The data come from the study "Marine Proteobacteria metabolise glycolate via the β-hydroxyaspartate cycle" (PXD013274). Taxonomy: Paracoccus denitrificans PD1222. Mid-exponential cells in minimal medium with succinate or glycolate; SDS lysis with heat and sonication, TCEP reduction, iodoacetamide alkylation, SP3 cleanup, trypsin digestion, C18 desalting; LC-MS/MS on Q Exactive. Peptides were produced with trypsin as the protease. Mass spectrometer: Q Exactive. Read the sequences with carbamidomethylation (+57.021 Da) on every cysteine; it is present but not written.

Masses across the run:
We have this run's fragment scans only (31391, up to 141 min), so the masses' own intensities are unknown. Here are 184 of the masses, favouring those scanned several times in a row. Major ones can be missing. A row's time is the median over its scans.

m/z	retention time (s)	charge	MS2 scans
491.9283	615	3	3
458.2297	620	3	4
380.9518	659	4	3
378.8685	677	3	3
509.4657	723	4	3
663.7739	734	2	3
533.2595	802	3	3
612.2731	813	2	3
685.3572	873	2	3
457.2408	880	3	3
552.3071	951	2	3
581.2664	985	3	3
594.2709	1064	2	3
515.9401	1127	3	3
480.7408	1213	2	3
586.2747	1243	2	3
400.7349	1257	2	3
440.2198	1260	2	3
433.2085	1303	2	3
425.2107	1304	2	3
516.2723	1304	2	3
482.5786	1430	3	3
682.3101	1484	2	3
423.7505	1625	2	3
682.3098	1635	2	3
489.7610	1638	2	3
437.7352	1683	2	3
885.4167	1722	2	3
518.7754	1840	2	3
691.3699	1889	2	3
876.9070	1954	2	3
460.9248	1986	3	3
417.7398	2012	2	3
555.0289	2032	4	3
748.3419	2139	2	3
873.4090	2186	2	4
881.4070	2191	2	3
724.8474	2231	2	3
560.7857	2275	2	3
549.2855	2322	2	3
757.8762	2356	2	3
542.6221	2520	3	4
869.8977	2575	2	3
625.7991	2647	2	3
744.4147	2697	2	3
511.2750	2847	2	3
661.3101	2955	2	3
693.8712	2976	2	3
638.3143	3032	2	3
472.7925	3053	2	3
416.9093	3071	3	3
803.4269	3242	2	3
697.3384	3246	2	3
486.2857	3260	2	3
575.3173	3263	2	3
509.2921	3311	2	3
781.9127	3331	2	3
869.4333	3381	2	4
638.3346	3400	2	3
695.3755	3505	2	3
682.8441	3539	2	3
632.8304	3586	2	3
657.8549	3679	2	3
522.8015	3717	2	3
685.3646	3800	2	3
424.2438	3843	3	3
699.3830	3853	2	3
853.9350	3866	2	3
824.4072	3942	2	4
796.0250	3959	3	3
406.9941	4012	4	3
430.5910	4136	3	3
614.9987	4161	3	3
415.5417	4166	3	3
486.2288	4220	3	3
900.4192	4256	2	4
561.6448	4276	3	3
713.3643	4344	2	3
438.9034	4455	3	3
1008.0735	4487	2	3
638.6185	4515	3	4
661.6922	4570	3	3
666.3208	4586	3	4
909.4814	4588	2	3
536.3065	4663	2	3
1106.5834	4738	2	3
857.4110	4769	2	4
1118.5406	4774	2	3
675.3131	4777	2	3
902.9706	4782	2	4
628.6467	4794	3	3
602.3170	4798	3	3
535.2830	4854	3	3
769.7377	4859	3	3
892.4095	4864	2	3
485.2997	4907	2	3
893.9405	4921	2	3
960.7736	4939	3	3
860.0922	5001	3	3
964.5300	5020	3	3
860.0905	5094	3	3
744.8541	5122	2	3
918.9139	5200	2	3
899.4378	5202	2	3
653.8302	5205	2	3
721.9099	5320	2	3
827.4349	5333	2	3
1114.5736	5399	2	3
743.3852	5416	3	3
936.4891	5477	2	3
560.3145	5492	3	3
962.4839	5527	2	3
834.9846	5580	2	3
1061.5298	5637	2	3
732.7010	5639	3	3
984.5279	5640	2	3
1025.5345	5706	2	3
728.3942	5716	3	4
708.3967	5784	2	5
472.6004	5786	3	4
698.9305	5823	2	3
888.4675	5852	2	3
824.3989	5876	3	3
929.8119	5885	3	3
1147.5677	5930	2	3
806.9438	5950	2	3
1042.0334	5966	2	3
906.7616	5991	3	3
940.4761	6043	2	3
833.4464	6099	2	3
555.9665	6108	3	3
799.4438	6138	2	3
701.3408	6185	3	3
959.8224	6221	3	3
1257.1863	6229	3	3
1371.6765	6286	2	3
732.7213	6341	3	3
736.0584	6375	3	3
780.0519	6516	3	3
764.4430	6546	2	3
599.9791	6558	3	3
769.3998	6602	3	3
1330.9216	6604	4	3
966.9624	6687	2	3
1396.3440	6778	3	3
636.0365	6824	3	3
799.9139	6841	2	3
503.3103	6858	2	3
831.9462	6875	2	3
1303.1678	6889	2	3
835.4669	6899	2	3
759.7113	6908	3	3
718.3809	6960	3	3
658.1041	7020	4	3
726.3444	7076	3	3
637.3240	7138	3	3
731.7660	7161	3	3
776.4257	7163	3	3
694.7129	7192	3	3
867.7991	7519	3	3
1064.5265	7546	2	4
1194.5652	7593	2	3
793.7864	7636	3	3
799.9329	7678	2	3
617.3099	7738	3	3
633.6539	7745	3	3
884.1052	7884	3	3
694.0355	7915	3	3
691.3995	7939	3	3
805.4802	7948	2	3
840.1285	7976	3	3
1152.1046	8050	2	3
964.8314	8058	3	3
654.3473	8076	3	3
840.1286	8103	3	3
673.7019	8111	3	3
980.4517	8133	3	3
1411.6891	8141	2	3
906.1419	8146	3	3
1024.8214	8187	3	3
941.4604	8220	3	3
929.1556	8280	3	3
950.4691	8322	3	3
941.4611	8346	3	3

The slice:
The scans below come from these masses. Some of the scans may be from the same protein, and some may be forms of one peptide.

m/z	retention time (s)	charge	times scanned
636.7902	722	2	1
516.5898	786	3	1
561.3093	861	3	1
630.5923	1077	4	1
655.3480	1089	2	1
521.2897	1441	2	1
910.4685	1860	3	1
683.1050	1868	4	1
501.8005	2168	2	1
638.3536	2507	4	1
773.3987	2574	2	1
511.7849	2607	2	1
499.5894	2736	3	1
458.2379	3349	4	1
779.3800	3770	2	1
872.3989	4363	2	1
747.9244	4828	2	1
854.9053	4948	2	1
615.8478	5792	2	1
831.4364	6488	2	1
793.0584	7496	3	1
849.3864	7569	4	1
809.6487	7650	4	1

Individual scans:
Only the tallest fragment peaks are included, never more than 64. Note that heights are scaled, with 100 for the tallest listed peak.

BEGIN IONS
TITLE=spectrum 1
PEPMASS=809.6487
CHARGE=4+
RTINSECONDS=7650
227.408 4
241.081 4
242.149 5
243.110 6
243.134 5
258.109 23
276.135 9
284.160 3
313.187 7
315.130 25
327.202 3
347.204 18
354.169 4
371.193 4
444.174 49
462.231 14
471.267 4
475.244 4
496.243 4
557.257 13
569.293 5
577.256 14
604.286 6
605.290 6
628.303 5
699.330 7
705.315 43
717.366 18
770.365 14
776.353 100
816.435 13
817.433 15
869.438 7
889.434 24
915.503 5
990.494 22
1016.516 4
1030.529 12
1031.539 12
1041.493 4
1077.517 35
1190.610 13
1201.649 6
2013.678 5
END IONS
Plausible peptides:
  DAQEIAAAVFQESSDKINQLSTIAQDDATR, 0.99
Source protein: Capsule polysaccharide export protein-like protein (Pden_2126, A1B3X4)
Interpreted peaks: int QL 242.149; int NQ 243.110; int QE 258.109; int FQ 276.135; int IAQ 313.187; b(3) 315.130; int IAAA 327.202; y(3) 347.204; int QEI 371.193; b(4) 444.174; y(4) 462.231; b(5) 557.257; y(5) 577.256; b(6) 628.303; b(7) 699.330; y(6) 705.315; b(8) 770.365; y(7) 776.353; b(9) 869.438; y(8) 889.434; y(9) 990.494; b(10) 1016.516; y(10) 1077.517; y(11) 1190.610
Probable co-eluting peptide: LEGVDAPTLQEAGLDVVLENWR [z=3] - b(2) 243.134; y(3) 475.244; y(4) 604.286; y(5) 717.366; y(6) 816.435; y(7) 915.503; y(8) 1030.529

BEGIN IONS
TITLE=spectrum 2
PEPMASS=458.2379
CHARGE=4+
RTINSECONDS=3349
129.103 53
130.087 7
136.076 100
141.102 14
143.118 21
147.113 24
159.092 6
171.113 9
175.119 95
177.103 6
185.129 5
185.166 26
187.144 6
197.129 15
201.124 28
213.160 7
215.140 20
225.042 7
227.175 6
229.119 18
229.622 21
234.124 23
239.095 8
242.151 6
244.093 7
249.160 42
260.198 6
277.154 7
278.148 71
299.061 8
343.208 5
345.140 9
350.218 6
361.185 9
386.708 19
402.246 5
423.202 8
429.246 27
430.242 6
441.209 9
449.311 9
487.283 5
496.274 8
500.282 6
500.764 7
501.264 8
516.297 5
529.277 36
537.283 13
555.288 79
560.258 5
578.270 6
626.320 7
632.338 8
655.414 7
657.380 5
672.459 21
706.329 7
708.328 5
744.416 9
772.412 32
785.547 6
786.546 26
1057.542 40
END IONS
Plausible peptides:
  VIHHGIDIDGFAPPADR, 0.99
Source protein: Glycosyl transferase, group 1 (Pden_2773, A1B5R3)
Interpreted peaks: int GI-CO 143.118; int GI 171.113; y(1) 175.119; a(2) 185.166; int ID-CO 201.124; b(2) 213.160; int ID 229.119; y(4) 2+ 229.622; y(5) 2+ 278.148; b(3) 350.218; y(3) 361.185; b(7) 2+ 386.708; y(4)-NH3 441.209; b(4) 487.283; b(9) 2+ 500.764; b(9) 2+ isotope 501.264; b(10) 2+ 529.277; y(5)-H2O 537.283; y(5) 555.288; y(11)-H2O 2+ 578.270; y(6) 626.320; b(6) 657.380; a(7) 744.416; b(7) 772.412; b(10) 1057.542

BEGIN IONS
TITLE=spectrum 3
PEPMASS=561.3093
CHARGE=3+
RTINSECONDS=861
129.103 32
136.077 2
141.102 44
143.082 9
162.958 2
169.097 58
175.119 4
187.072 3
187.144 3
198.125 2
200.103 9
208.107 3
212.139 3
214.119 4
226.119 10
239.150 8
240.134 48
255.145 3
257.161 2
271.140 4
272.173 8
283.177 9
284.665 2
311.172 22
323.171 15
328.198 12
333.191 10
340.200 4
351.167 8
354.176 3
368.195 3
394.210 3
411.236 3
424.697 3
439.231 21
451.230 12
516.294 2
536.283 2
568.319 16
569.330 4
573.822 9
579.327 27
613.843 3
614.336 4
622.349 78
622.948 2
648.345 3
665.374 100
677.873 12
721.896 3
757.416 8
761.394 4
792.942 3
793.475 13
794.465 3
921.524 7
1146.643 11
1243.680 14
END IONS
Plausible peptides:
  PAAAQPPQQKPPAQPR, 0.99
Source protein: Capsule polysaccharide export protein-like protein (Pden_2126, A1B3X4)
Interpreted peaks: a(2) 141.102; int AA 143.082; b(2) 169.097; y(1) 175.119; int QP-CO 198.125; int AQ 200.103; a(3) 212.139; int AAA 214.119; int QP 226.119; b(3) 240.134; y(2)-NH3 255.145; int QK 257.161; int AAQ 271.140; y(2) 272.173; a(4) 283.177; y(5) 2+ 284.665; b(4) 311.172; int QPP 323.171; y(6) 2+ 333.191; int PQQ 354.176; int AAQP 368.195; int AQPP 394.210; a(5) 411.236; b(5) 439.231; int QPPQ 451.230; b(6) 536.283; y(5) 568.319; y(10) 2+ 573.822; int PPQQK 579.327; y(11)-NH3 2+ 613.843; y(11) 2+ 622.349; y(6)-NH3 648.345; y(6) 665.374; y(12)-NH3 2+ 677.873; y(13) 2+ 721.896; y(14) 2+ 757.416; b(8) 761.394; y(15) 2+ 792.942; y(7) 793.475; y(8) 921.524; y(10) 1146.643; y(11) 1243.680

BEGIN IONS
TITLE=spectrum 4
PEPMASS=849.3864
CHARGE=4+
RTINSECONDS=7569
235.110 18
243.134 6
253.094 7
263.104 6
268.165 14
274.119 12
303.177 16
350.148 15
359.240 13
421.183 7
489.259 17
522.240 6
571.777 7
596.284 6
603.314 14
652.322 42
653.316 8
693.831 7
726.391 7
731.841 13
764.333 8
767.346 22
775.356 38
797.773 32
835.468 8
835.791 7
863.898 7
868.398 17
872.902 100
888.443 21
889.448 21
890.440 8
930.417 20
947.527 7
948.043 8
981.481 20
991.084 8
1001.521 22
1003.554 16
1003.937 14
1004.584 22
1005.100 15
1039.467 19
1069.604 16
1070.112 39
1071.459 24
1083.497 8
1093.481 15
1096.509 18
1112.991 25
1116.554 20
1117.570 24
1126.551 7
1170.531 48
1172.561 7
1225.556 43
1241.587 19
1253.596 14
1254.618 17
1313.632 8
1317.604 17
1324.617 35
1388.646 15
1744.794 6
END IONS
Plausible peptides:
  FSGPWPHDFVFAFDPEGHVEDLTDYWQR, 0.99
Source protein: Capsule polysaccharide export protein-like protein (Pden_2126, A1B3X4)
Interpreted peaks: b(2) 235.110; int HD 253.094; int DF 263.104; b(3)-H2O 274.119; y(2) 303.177; int YW 350.148; int PEGH 421.183; y(3) 489.259; int PHDFV 596.284; y(4) 652.322; y(5) 767.346; y(19) 3+ 775.356; y(14)-H2O 2+ 863.898; y(6) 868.398; y(14) 2+ 872.902; y(15) 2+ 930.417; y(7) 981.481; y(16) 2+ 1003.937; y(17) 2+ 1039.467; b(9) 1071.459; y(8) 1096.509; y(18) 2+ 1112.991; b(10) 1170.531; y(9) 1225.556; b(11) 1317.604; y(10) 1324.617; b(12) 1388.646; y(14) 1744.794
Probable co-eluting peptide: TRLPINITIRPLACTATIMHDLIGDEDLAR [z=4] - y(3) 359.240; y(5) 603.314; y(8) 888.443; y(9) 1001.521; y(10) 1116.554

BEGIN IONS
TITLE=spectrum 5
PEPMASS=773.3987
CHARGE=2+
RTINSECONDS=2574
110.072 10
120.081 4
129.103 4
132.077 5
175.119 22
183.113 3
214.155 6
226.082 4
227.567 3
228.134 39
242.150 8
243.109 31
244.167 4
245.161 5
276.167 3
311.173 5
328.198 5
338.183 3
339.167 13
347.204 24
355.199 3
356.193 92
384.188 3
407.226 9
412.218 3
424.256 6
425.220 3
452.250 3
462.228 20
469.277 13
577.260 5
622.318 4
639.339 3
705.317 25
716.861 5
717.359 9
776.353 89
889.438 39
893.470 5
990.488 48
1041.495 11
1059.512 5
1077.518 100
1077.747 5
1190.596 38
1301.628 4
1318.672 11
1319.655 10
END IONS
Relative to scan 1, the neutral mass is about 1689.78 Da lighter. Shared peaks include that scan's y(4), y(5), y(6), y(7), y(8), y(9), y(10) and y(11).
Plausible peptides:
  INQLSTIAQDDATR, 0.99
Source protein: Capsule polysaccharide export protein-like protein (Pden_2126, A1B3X4)
Interpreted peaks: y(1) 175.119; int QL-CO 214.155; b(2) 228.134; int QL 242.150; int NQ 243.109; y(2) 276.167; a(3) 328.198; b(3)-H2O 338.183; b(3)-NH3 339.167; y(3) 347.204; b(3) 356.193; b(4)-NH3 452.250; y(4) 462.228; b(4) 469.277; y(5) 577.260; y(6) 705.317; y(13) 2+ 716.861; y(7) 776.353; y(8) 889.438; y(9) 990.488; y(10)-H2O 1059.512; y(10) 1077.518; y(11) 1190.596; y(12)-NH3 1301.628; y(12) 1318.672

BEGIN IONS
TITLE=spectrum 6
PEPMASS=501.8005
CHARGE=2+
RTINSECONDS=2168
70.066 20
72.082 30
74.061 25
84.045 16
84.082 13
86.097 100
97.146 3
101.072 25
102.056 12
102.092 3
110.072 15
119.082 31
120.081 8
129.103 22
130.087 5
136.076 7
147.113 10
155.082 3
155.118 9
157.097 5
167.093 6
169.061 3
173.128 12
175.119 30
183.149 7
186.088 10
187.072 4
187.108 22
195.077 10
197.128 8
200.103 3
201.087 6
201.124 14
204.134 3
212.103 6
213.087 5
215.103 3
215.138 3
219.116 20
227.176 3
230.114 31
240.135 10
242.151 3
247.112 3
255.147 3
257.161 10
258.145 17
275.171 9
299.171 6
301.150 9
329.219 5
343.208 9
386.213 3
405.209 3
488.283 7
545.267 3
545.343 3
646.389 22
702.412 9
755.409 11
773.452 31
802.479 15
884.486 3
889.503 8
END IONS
Plausible peptides:
  LSGVTATVVR, 0.99
Source protein: Glycosyl transferase, group 1 (Pden_2773, A1B5R3)
Interpreted peaks: imm V 72.082; imm T 74.061; imm L/I 86.097; a(2) 173.128; y(1) 175.119; b(2) 201.124; b(3)-H2O 240.135; y(2)-NH3 257.161; b(3) 258.145; y(5) 545.343; y(6) 646.389; y(8) 802.479; y(9) 889.503

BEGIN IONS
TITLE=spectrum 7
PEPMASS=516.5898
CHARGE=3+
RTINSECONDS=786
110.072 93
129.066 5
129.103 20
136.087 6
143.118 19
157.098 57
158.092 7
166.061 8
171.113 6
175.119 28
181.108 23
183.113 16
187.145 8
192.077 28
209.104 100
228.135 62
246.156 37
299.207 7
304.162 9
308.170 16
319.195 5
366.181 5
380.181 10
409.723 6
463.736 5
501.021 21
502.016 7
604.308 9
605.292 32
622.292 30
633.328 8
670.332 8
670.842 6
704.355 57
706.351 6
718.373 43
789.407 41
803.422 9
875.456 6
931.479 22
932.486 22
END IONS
Plausible peptides:
  AHVEANHAIETEAR, 0.99
Source protein: Glycosyl transferase, group 1 (Pden_2773, A1B5R3)
Interpreted peaks: imm H 110.072; y(1)-NH3 158.092; y(1) 175.119; a(2) 181.108; b(2) 209.104; y(2) 246.156; b(3) 308.170; b(7) 2+ 380.181; y(8) 2+ 463.736; y(5) 605.292; b(6) 622.292; y(12) 2+ 670.332; y(6) 718.373; y(7) 789.407

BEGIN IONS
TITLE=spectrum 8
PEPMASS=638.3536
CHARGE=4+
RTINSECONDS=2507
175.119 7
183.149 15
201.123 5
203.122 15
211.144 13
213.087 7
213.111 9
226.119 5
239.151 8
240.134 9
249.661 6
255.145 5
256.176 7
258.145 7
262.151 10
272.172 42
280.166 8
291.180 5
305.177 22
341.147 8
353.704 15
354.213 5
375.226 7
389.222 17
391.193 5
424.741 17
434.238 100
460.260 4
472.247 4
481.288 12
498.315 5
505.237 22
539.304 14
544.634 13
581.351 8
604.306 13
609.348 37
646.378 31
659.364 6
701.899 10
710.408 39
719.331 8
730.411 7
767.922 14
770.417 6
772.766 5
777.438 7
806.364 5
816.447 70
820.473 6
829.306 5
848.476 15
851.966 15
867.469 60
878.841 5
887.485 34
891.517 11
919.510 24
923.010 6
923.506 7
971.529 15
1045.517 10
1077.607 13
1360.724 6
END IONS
Plausible peptides:
  VRPQQPAAAPDQPVRPTVGIAEPR, 0.99
Source protein: Capsule polysaccharide export protein-like protein (Pden_2126, A1B3X4)
Interpreted peaks: y(1) 175.119; int TV 201.123; int PD 213.087; int PQ 226.119; b(2)-NH3 239.151; int PAA 240.134; y(2)-NH3 255.145; b(2) 256.176; int TVG 258.145; y(2) 272.172; b(5) 2+ 305.177; int PDQ 341.147; b(6) 2+ 353.704; b(7) 2+ 389.222; b(8) 2+ 424.741; b(9) 2+ 460.260; y(4) 472.247; b(4) 481.288; y(15) 3+ 544.634; a(5) 581.351; b(5) 609.348; y(12) 2+ 646.378; y(13)-NH3 2+ 701.899; y(13) 2+ 710.408; y(14) 2+ 767.922; b(7) 777.438; y(15) 2+ 816.447; b(8) 848.476; y(16) 2+ 851.966; y(17) 2+ 887.485; a(9) 891.517; b(9) 919.510; y(18) 2+ 923.010; y(18) 2+ isotope 923.506; y(19) 2+ 971.529

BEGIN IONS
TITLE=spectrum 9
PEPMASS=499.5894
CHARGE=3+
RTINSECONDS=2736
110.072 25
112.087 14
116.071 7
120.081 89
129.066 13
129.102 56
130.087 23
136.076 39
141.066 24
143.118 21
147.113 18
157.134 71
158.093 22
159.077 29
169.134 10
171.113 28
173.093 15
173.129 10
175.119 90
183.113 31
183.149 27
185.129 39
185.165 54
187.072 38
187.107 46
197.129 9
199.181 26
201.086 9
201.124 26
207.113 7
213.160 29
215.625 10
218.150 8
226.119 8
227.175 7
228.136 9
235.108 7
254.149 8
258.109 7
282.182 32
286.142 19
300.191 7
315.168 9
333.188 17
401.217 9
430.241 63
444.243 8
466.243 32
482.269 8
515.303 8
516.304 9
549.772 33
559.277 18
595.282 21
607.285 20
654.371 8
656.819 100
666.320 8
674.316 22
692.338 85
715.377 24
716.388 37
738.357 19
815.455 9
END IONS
Plausible peptides:
  LAVDREFAEGAYR, 0.99
Source protein: Capsule polysaccharide export protein-like protein (Pden_2126, A1B3X4)
Interpreted peaks: imm R-NH3 112.087; imm F 120.081; imm Y 136.076; a(2) 157.134; y(1)-NH3 158.093; y(1) 175.119; b(2) 185.129; int AEG 258.109; int AVD 286.142; y(4) 466.243; y(9) 2+ 549.772; y(5) 595.282; y(10) 2+ 607.285; y(11) 2+ 656.819; y(6) 666.320; y(12) 2+ 692.338

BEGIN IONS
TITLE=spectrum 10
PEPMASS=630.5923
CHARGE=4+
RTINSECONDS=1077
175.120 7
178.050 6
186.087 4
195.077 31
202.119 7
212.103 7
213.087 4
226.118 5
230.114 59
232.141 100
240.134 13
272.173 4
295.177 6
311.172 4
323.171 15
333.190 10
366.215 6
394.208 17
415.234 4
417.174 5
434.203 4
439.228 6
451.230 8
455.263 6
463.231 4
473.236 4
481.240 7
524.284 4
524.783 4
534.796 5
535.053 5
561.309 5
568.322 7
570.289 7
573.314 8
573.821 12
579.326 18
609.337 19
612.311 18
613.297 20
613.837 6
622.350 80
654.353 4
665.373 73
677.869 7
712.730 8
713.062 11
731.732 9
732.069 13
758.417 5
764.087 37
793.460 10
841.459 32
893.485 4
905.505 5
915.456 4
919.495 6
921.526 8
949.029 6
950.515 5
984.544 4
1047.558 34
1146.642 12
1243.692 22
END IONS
Compared with scan 3, the neutral mass is about 837.43 Da heavier. Shared peaks include scan 3's y(6), y(6) 2+, y(7), y(8), y(10), y(10) 2+, y(11) and y(11) 2+.
Plausible peptides:
  TQPGPAASKPAAAQPPQQKPPAQPR, 0.99
Source protein: Capsule polysaccharide export protein-like protein (Pden_2126, A1B3X4)
Interpreted peaks: y(1) 175.120; a(2) 202.119; b(2)-H2O 212.103; b(2)-NH3 213.087; int QP 226.118; b(2) 230.114; int PAA 240.134; y(2) 272.173; int PAAA 311.172; int QPP 323.171; y(6) 2+ 333.190; int AQPP 394.208; y(11) 3+ 415.234; int PAAAQ 439.228; int QPPQ 451.230; int PAASK 455.263; b(5)-H2O 463.231; b(5) 481.240; y(16) 3+ 561.309; y(5) 568.322; y(23) 4+ 573.314; y(10) 2+ 573.821; int PPQQK 579.326; y(11)-NH3 2+ 613.837; y(11) 2+ 622.350; y(6) 665.373; y(12)-NH3 2+ 677.869; y(21) 3+ 712.730; y(21) 3+ isotope 713.062; y(22) 3+ 731.732; y(22) 3+ isotope 732.069; y(23) 3+ 764.087; y(7) 793.460; y(16) 2+ 841.459; y(17) 2+ 905.505; b(19)-NH3 2+ 919.495; y(8) 921.526; y(18) 2+ 949.029; y(19) 2+ 984.544; y(10) 1146.642; y(11) 1243.692

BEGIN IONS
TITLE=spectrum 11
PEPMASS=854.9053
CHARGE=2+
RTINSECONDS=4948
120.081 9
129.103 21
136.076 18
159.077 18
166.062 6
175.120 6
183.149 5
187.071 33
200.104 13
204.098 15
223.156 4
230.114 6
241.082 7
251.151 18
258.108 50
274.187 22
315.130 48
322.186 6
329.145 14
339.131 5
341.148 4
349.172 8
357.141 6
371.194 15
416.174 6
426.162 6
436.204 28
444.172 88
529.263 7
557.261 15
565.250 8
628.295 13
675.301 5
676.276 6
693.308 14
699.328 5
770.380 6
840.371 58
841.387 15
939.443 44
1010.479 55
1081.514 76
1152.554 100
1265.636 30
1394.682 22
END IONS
Against scan 1, this peptide measures about 1526.77 Da lighter. Shared peaks include that scan's b(3), b(4), b(5), b(6) and b(7).
Plausible peptides:
  DAQEIAAAVFQESSDK, 0.99
Source protein: Capsule polysaccharide export protein-like protein (Pden_2126, A1B3X4)
Interpreted peaks: imm F 120.081; y(1)-H2O 129.103; a(2) 159.077; b(2) 187.071; int AQ 200.104; int QE-CO 230.114; int QE 258.108; b(3) 315.130; int AQE 329.145; y(3) 349.172; int QEI 371.194; b(4)-H2O 426.162; y(4) 436.204; b(4) 444.172; a(5) 529.263; b(5) 557.261; y(5) 565.250; b(6) 628.295; y(6)-H2O 675.301; y(6)-NH3 676.276; y(6) 693.308; b(7) 699.328; y(7) 840.371; y(8) 939.443; y(9) 1010.479; y(10) 1081.514; y(11) 1152.554; y(12) 1265.636; y(13) 1394.682

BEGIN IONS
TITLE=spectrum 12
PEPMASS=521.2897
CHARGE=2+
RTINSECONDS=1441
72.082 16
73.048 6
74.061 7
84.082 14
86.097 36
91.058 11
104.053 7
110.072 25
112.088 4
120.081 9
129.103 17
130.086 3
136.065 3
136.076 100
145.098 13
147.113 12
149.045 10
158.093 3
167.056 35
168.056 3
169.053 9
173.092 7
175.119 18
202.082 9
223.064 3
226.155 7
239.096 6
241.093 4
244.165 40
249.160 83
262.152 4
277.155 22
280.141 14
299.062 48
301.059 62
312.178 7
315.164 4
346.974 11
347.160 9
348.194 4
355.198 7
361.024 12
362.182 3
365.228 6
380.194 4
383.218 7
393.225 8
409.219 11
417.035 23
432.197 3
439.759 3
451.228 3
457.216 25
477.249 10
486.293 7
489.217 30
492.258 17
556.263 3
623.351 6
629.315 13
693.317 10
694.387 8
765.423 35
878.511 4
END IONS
Plausible peptides:
  YLAAHIEPK, 0.99
Source protein: Capsule polysaccharide export protein-like protein (Pden_2126, A1B3X4)
Interpreted peaks: imm K-NH3 84.082; imm L/I 86.097; imm H 110.072; y(1)-H2O 129.103; y(1)-NH3 130.086; imm Y 136.076; y(1) 147.113; y(2)-H2O 226.155; y(2) 244.165; a(2) 249.160; b(2) 277.155; int AAH 280.141; y(5) 2+ 312.178; b(3) 348.194; y(3)-H2O 355.198; int HIE-H2O 362.182; int HIE 380.194; y(7) 2+ 383.218; int LAAH 393.225; y(8) 2+ 439.759; int AHIE 451.228; int HIEP 477.249; y(4) 486.293; y(5) 623.351; y(6) 694.387; y(7) 765.423; y(8) 878.511

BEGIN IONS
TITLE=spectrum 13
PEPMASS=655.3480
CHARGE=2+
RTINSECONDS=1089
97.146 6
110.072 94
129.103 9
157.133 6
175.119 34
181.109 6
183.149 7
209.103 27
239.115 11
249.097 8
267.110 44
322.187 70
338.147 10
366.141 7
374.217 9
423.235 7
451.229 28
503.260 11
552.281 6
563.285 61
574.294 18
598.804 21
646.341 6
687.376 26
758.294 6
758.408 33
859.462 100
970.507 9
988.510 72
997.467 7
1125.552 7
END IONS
Plausible peptides:
  IAHETALAEAQR, 0.99
Source protein: Capsule polysaccharide export protein-like protein (Pden_2126, A1B3X4)
Interpreted peaks: imm H 110.072; a(2) 157.133; y(1) 175.119; int AH-CO 181.109; int AH 209.103; int HE-CO 239.115; int HE-H2O 249.097; int HE 267.110; b(3) 322.187; int AHE 338.147; y(3) 374.217; a(4) 423.235; b(4) 451.229; y(4) 503.260; b(5) 552.281; y(10) 2+ 563.285; y(5) 574.294; y(11) 2+ 598.804; p-H2O 2+ 646.341; y(6) 687.376; y(7) 758.408; y(8) 859.462; y(9)-H2O 970.507; y(9) 988.510; y(10) 1125.552

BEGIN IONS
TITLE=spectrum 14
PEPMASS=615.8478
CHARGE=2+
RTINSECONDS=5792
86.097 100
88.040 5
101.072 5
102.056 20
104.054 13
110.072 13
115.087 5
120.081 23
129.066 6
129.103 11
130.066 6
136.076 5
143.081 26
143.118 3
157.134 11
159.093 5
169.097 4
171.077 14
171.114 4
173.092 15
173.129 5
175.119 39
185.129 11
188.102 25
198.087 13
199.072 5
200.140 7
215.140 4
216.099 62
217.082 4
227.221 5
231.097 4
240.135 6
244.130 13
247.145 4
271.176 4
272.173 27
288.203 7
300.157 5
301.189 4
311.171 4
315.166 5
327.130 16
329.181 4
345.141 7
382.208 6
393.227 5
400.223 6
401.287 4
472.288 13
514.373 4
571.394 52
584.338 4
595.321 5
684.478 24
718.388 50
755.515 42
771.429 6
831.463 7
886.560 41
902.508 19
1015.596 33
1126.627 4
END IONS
Plausible peptides:
  NTEMALGLILR, 0.99
Source protein: Glycosyl transferase, group 1 (Pden_2773, A1B5R3)
Interpreted peaks: imm L/I 86.097; imm E 102.056; imm M 104.054; int LG-CO 143.118; int AL-CO 157.134; int LG 171.114; y(1) 175.119; int AL 185.129; a(2) 188.102; b(2)-H2O 198.087; b(2)-NH3 199.072; b(2) 216.099; int TE 231.097; y(2)-NH3 271.176; y(2) 288.203; b(3)-H2O 327.130; b(3) 345.141; y(3) 401.287; y(4) 514.373; y(5) 571.394; y(6) 684.478; y(7) 755.515; y(8) 886.560; y(9) 1015.596

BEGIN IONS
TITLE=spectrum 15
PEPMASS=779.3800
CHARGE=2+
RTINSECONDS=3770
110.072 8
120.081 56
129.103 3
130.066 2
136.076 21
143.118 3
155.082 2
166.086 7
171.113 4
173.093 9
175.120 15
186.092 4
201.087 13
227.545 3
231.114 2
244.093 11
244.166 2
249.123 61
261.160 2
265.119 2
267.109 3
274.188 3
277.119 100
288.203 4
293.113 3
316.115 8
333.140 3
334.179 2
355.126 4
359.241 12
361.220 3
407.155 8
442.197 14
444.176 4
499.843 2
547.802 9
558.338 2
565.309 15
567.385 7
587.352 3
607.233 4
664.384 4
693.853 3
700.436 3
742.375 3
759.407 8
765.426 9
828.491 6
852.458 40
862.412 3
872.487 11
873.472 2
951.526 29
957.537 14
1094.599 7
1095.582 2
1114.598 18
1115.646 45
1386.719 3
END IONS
Plausible peptides:
  AEDQYVSTVGFSVR, 0.99
Source protein: Capsule polysaccharide export protein-like protein (Pden_2126, A1B3X4)
Interpreted peaks: imm F 120.081; imm Y 136.076; a(2) 173.093; y(1) 175.120; b(2) 201.087; y(2) 274.188; b(3) 316.115; int FSV 334.179; y(3) 361.220; int DQY 407.155; b(4) 444.176; y(5) 565.309; b(5) 607.233; y(6) 664.384; y(7) 765.426; y(8) 852.458; y(9) 951.526; y(10) 1114.598

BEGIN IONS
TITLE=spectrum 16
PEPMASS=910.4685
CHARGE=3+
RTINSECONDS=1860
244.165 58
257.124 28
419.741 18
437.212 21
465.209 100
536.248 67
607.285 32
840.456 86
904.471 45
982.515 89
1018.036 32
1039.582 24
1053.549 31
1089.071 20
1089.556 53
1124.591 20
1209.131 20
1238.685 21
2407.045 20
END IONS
Plausible peptides:
  QQGPAAAAAPATQADAAAQAKPQAATGAPK, 0.90
Source protein: Capsule polysaccharide export protein-like protein (Pden_2126, A1B3X4)
Interpreted peaks: y(2) 244.165; b(2) 257.124; b(5)-NH3 465.209; b(6)-NH3 536.248; b(7)-NH3 607.285; y(9) 840.456; p-H2O 3+ 904.471; y(21) 2+ 982.515; y(22) 2+ 1018.036; y(11) 1039.582; y(23) 2+ 1053.549; y(24) 2+ 1089.071; y(25) 2+ 1124.591; y(13) 1238.685

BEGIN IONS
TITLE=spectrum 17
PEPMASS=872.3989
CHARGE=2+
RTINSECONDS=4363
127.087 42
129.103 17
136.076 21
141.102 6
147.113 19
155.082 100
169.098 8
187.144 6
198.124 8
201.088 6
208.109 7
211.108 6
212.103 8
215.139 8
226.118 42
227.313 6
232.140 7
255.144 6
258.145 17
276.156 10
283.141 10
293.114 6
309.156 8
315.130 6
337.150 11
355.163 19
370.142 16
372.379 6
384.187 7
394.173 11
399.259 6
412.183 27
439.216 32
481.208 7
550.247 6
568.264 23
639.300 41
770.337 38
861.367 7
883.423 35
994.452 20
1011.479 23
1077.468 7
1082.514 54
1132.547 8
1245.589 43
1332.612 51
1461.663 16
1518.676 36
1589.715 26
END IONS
Plausible peptides:
  GPAGESYAQLMAEYEK, 0.99
Source protein: Capsule polysaccharide export protein-like protein (Pden_2126, A1B3X4)
Interpreted peaks: a(2) 127.087; y(1)-H2O 129.103; imm Y 136.076; int PA-CO 141.102; y(1) 147.113; b(2) 155.082; int PA 169.098; a(3) 198.124; int AE 201.088; b(3)-H2O 208.109; b(3) 226.118; a(4) 255.144; y(2)-H2O 258.145; y(2) 276.156; b(4) 283.141; int EY 293.114; int PAGE 355.163; a(5) 384.187; b(5)-H2O 394.173; b(5) 412.183; y(3) 439.216; b(6)-H2O 481.208; y(4)-H2O 550.247; y(4) 568.264; y(5) 639.300; y(6) 770.337; b(9) 861.367; y(7) 883.423; y(8)-NH3 994.452; y(8) 1011.479; y(9) 1082.514; y(10) 1245.589; y(11) 1332.612; y(12) 1461.663; y(13) 1518.676; y(14) 1589.715

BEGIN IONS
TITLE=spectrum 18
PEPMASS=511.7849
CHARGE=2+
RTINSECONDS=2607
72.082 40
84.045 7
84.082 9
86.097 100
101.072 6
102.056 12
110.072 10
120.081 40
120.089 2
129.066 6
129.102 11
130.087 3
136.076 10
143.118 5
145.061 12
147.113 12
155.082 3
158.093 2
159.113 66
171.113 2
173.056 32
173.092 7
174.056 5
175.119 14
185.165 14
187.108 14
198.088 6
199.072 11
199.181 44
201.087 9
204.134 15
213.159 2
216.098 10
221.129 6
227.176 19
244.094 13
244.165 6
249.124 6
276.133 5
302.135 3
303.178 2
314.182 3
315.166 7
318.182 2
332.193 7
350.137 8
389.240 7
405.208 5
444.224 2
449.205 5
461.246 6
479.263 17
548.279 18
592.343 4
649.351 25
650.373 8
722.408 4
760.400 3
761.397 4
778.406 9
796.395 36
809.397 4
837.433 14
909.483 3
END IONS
Plausible peptides:
  LLFTSASQR, 0.99
Source protein: Glycosyl transferase, group 1 (Pden_2773, A1B5R3)
Interpreted peaks: imm Q-NH3 84.045; imm L/I 86.097; imm Q 101.072; imm F 120.081; y(1)-NH3 158.093; y(1) 175.119; a(2) 199.181; b(2) 227.176; y(2) 303.178; y(4)-NH3 444.224; y(4) 461.246; y(5) 548.279; y(7) 796.395; y(8) 909.483

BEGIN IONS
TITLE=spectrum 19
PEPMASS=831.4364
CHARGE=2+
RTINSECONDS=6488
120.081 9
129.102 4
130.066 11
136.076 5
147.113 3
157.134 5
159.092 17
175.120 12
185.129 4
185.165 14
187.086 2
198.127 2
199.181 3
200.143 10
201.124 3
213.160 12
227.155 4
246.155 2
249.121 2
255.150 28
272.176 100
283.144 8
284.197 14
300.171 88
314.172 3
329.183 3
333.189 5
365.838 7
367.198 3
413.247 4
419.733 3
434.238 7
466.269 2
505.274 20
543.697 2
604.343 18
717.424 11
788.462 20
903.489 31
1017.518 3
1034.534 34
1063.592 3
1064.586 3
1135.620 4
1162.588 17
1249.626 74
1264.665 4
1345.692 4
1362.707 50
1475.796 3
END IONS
Plausible peptides:
  WLISQMDALVATSAR, 0.99
Source protein: Glycosyl transferase, group 1 (Pden_2773, A1B5R3)
Interpreted peaks: int AL-CO 157.134; imm W 159.092; y(1) 175.120; int AL 185.129; int LV-CO 185.165; int IS 201.124; int LV 213.160; y(2) 246.155; a(2) 272.176; int ALV 284.197; b(2) 300.171; int ISQ 329.183; y(3) 333.189; y(4) 434.238; y(5) 505.274; y(6) 604.343; y(7) 717.424; y(8) 788.462; y(9) 903.489; y(10)-NH3 1017.518; y(10) 1034.534; y(11) 1162.588; y(12) 1249.626; y(13)-NH3 1345.692; y(13) 1362.707; y(14) 1475.796

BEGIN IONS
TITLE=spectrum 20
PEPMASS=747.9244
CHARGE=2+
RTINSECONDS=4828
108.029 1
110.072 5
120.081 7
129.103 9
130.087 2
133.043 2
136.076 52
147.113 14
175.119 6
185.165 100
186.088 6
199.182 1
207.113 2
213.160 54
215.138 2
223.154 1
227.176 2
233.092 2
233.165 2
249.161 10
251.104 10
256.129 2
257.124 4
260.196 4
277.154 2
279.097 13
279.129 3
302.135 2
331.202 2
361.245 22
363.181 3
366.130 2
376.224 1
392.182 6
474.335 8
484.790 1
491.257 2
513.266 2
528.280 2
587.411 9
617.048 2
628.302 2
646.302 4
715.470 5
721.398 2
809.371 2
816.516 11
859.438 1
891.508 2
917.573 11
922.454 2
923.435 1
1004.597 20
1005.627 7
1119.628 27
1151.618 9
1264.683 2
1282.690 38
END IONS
Plausible peptides:
  VLYDSTTQLITLK, 0.99
Source protein: Capsule polysaccharide export protein-like protein (Pden_2126, A1B3X4)
Interpreted peaks: y(1)-H2O 129.103; y(1)-NH3 130.087; imm Y 136.076; y(1) 147.113; a(2) 185.165; int LI-CO 199.182; b(2) 213.160; int IT 215.138; int LI 227.176; int LY-CO 249.161; int YD-CO 251.104; y(2) 260.196; int LY 277.154; int YD 279.097; y(3) 361.245; int YDS 366.130; b(3) 376.224; int LYD 392.182; y(4) 474.335; b(4) 491.257; y(5) 587.411; y(6) 715.470; y(7) 816.516; y(8) 917.573; y(9) 1004.597; y(10) 1119.628; y(11)-H2O 1264.683; y(11) 1282.690
Probable co-eluting peptide: ANASPYGLAAGVFTR [z=2] - y(1) 175.119; b(2) 186.088; b(3) 257.124; y(7) 721.398; y(9) 891.508; y(11) 1151.618

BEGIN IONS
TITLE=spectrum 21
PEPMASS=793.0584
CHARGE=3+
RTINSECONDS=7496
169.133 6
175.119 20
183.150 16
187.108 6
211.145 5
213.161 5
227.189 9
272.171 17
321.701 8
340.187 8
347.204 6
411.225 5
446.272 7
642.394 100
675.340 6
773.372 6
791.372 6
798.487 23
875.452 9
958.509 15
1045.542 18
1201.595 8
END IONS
Plausible peptides:
  WEGFGLTPLEAMSCGVPVVATR, 0.90
Source protein: Glycosyl transferase, group 1 (Pden_2773, A1B5R3)
Interpreted peaks: y(1) 175.119; int PL-CO 183.150; int PL 211.145; y(6) 2+ 321.701; int PLE 340.187; y(3) 347.204; int PLEA 411.225; y(4) 446.272; y(6) 642.394; b(7) 791.372; y(8) 798.487; y(9) 958.509; y(10) 1045.542; b(11) 1201.595

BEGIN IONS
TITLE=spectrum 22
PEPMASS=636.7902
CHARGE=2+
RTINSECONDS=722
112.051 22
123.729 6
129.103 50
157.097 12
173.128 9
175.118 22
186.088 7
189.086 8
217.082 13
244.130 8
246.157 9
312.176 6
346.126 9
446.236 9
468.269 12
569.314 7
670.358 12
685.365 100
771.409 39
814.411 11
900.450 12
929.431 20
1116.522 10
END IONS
Plausible peptides:
  TGGQDEPAAAEAR, 0.90
Source protein: Regulatory protein VirG (Pden_3439, A1B7L6)
Interpreted peaks: y(1) 175.118; int GQ 186.088; y(2) 246.157; y(4) 446.236; y(7) 685.365; y(8) 814.411; y(9) 929.431

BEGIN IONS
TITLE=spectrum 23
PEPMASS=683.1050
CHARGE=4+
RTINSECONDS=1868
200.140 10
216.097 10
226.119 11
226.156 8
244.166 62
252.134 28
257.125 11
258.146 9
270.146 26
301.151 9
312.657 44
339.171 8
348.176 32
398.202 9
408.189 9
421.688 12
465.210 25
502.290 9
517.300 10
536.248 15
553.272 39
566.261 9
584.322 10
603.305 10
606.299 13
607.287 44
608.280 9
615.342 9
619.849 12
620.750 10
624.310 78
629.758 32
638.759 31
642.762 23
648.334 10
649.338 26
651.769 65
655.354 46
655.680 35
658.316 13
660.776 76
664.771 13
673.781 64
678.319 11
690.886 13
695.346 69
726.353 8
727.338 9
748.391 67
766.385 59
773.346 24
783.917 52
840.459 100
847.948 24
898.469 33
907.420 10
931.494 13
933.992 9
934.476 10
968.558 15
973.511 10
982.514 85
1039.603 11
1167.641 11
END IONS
Same neutral mass as scan 16, in a different charge state and at about the same time. The peaks in common include that scan's b(2), y(2), y(9), y(11) and y(21) 2+.
Plausible peptides:
  QQGPAAAAAPATQADAAAQAKPQAATGAPK, 0.99
Source protein: Capsule polysaccharide export protein-like protein (Pden_2126, A1B3X4)
Interpreted peaks: int AK 200.140; int PQ 226.119; y(2)-H2O 226.156; y(2) 244.166; int PAT-H2O 252.134; b(2) 257.125; int PAT 270.146; int ATQ 301.151; int PATQ 398.202; b(5)-NH3 465.210; b(6)-NH3 536.248; b(6) 553.272; y(12) 2+ 584.322; b(7)-H2O 606.299; b(7)-NH3 607.287; y(7) 615.342; y(13) 2+ 619.849; b(7) 624.310; b(8)-NH3 678.319; y(15) 2+ 690.886; b(8) 695.346; y(16) 2+ 748.391; b(9) 766.385; y(17) 2+ 783.917; y(9) 840.459; y(18) 2+ 847.948; y(19) 2+ 898.469; y(20) 2+ 933.992; b(11) 934.476; y(10) 968.558; y(21)-H2O 2+ 973.511; y(21) 2+ 982.514; y(11) 1039.603; y(12) 1167.641

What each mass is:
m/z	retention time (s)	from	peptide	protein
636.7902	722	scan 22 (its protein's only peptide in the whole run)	TGGQDEPAAAEAR	Regulatory protein VirG (A1B7L6) (rests on one peptide)
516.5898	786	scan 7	AHVEANHAIETEAR	Glycosyl transferase, group 1 (A1B5R3)
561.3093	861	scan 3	PAAAQPPQQKPPAQPR	Capsule polysaccharide export protein-like protein (A1B3X4)
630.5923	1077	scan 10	TQPGPAASKPAAAQPPQQKPPAQPR	Capsule polysaccharide export protein-like protein (A1B3X4)
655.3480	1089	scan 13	IAHETALAEAQR	Capsule polysaccharide export protein-like protein (A1B3X4)
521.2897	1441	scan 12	YLAAHIEPK	Capsule polysaccharide export protein-like protein (A1B3X4)
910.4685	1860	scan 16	QQGPAAAAAPATQADAAAQAKPQAATGAPK	Capsule polysaccharide export protein-like protein (A1B3X4)
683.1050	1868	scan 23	QQGPAAAAAPATQADAAAQAKPQAATGAPK	Capsule polysaccharide export protein-like protein (A1B3X4)
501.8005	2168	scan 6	LSGVTATVVR	Glycosyl transferase, group 1 (A1B5R3)
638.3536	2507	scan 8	VRPQQPAAAPDQPVRPTVGIAEPR	Capsule polysaccharide export protein-like protein (A1B3X4)
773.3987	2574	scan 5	INQLSTIAQDDATR	Capsule polysaccharide export protein-like protein (A1B3X4)
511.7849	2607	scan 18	LLFTSASQR	Glycosyl transferase, group 1 (A1B5R3)
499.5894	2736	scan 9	LAVDREFAEGAYR	Capsule polysaccharide export protein-like protein (A1B3X4)
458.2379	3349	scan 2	VIHHGIDIDGFAPPADR	Glycosyl transferase, group 1 (A1B5R3)
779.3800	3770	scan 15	AEDQYVSTVGFSVR	Capsule polysaccharide export protein-like protein (A1B3X4)
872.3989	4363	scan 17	GPAGESYAQLMAEYEK	Capsule polysaccharide export protein-like protein (A1B3X4)
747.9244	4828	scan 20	VLYDSTTQLITLK	Capsule polysaccharide export protein-like protein (A1B3X4)
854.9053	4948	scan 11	DAQEIAAAVFQESSDK	Capsule polysaccharide export protein-like protein (A1B3X4)
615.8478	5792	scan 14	NTEMALGLILR	Glycosyl transferase, group 1 (A1B5R3)
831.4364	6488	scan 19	WLISQMDALVATSAR	Glycosyl transferase, group 1 (A1B5R3)
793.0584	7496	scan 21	WEGFGLTPLEAMSCGVPVVATR	Glycosyl transferase, group 1 (A1B5R3)
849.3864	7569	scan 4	FSGPWPHDFVFAFDPEGHVEDLTDYWQR	Capsule polysaccharide export protein-like protein (A1B3X4)
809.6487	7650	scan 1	DAQEIAAAVFQESSDKINQLSTIAQDDATR	Capsule polysaccharide export protein-like protein (A1B3X4)

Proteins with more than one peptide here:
- Scans 1, 3, 4, 5, 8, 9, 10, 11, 12, 13, 15, 16, 17, 20 and 23: 14 peptides of Capsule polysaccharide export protein-like protein (Pden_2126, A1B3X4). These scans cover residues 23-52, 132-156, 263-286, 315-328, 380-407, 411-423, 431-460, 558-586, 590-601 and 605-613 of its 652 residues.
- Scans 2, 6, 7, 14, 18, 19 and 21: 7 peptides of Glycosyl transferase, group 1 (Pden_2773, A1B5R3). These scans cover residues 20-29, 75-85, 94-102, 110-124, 135-151, 255-276 and 324-337 of its 348 residues.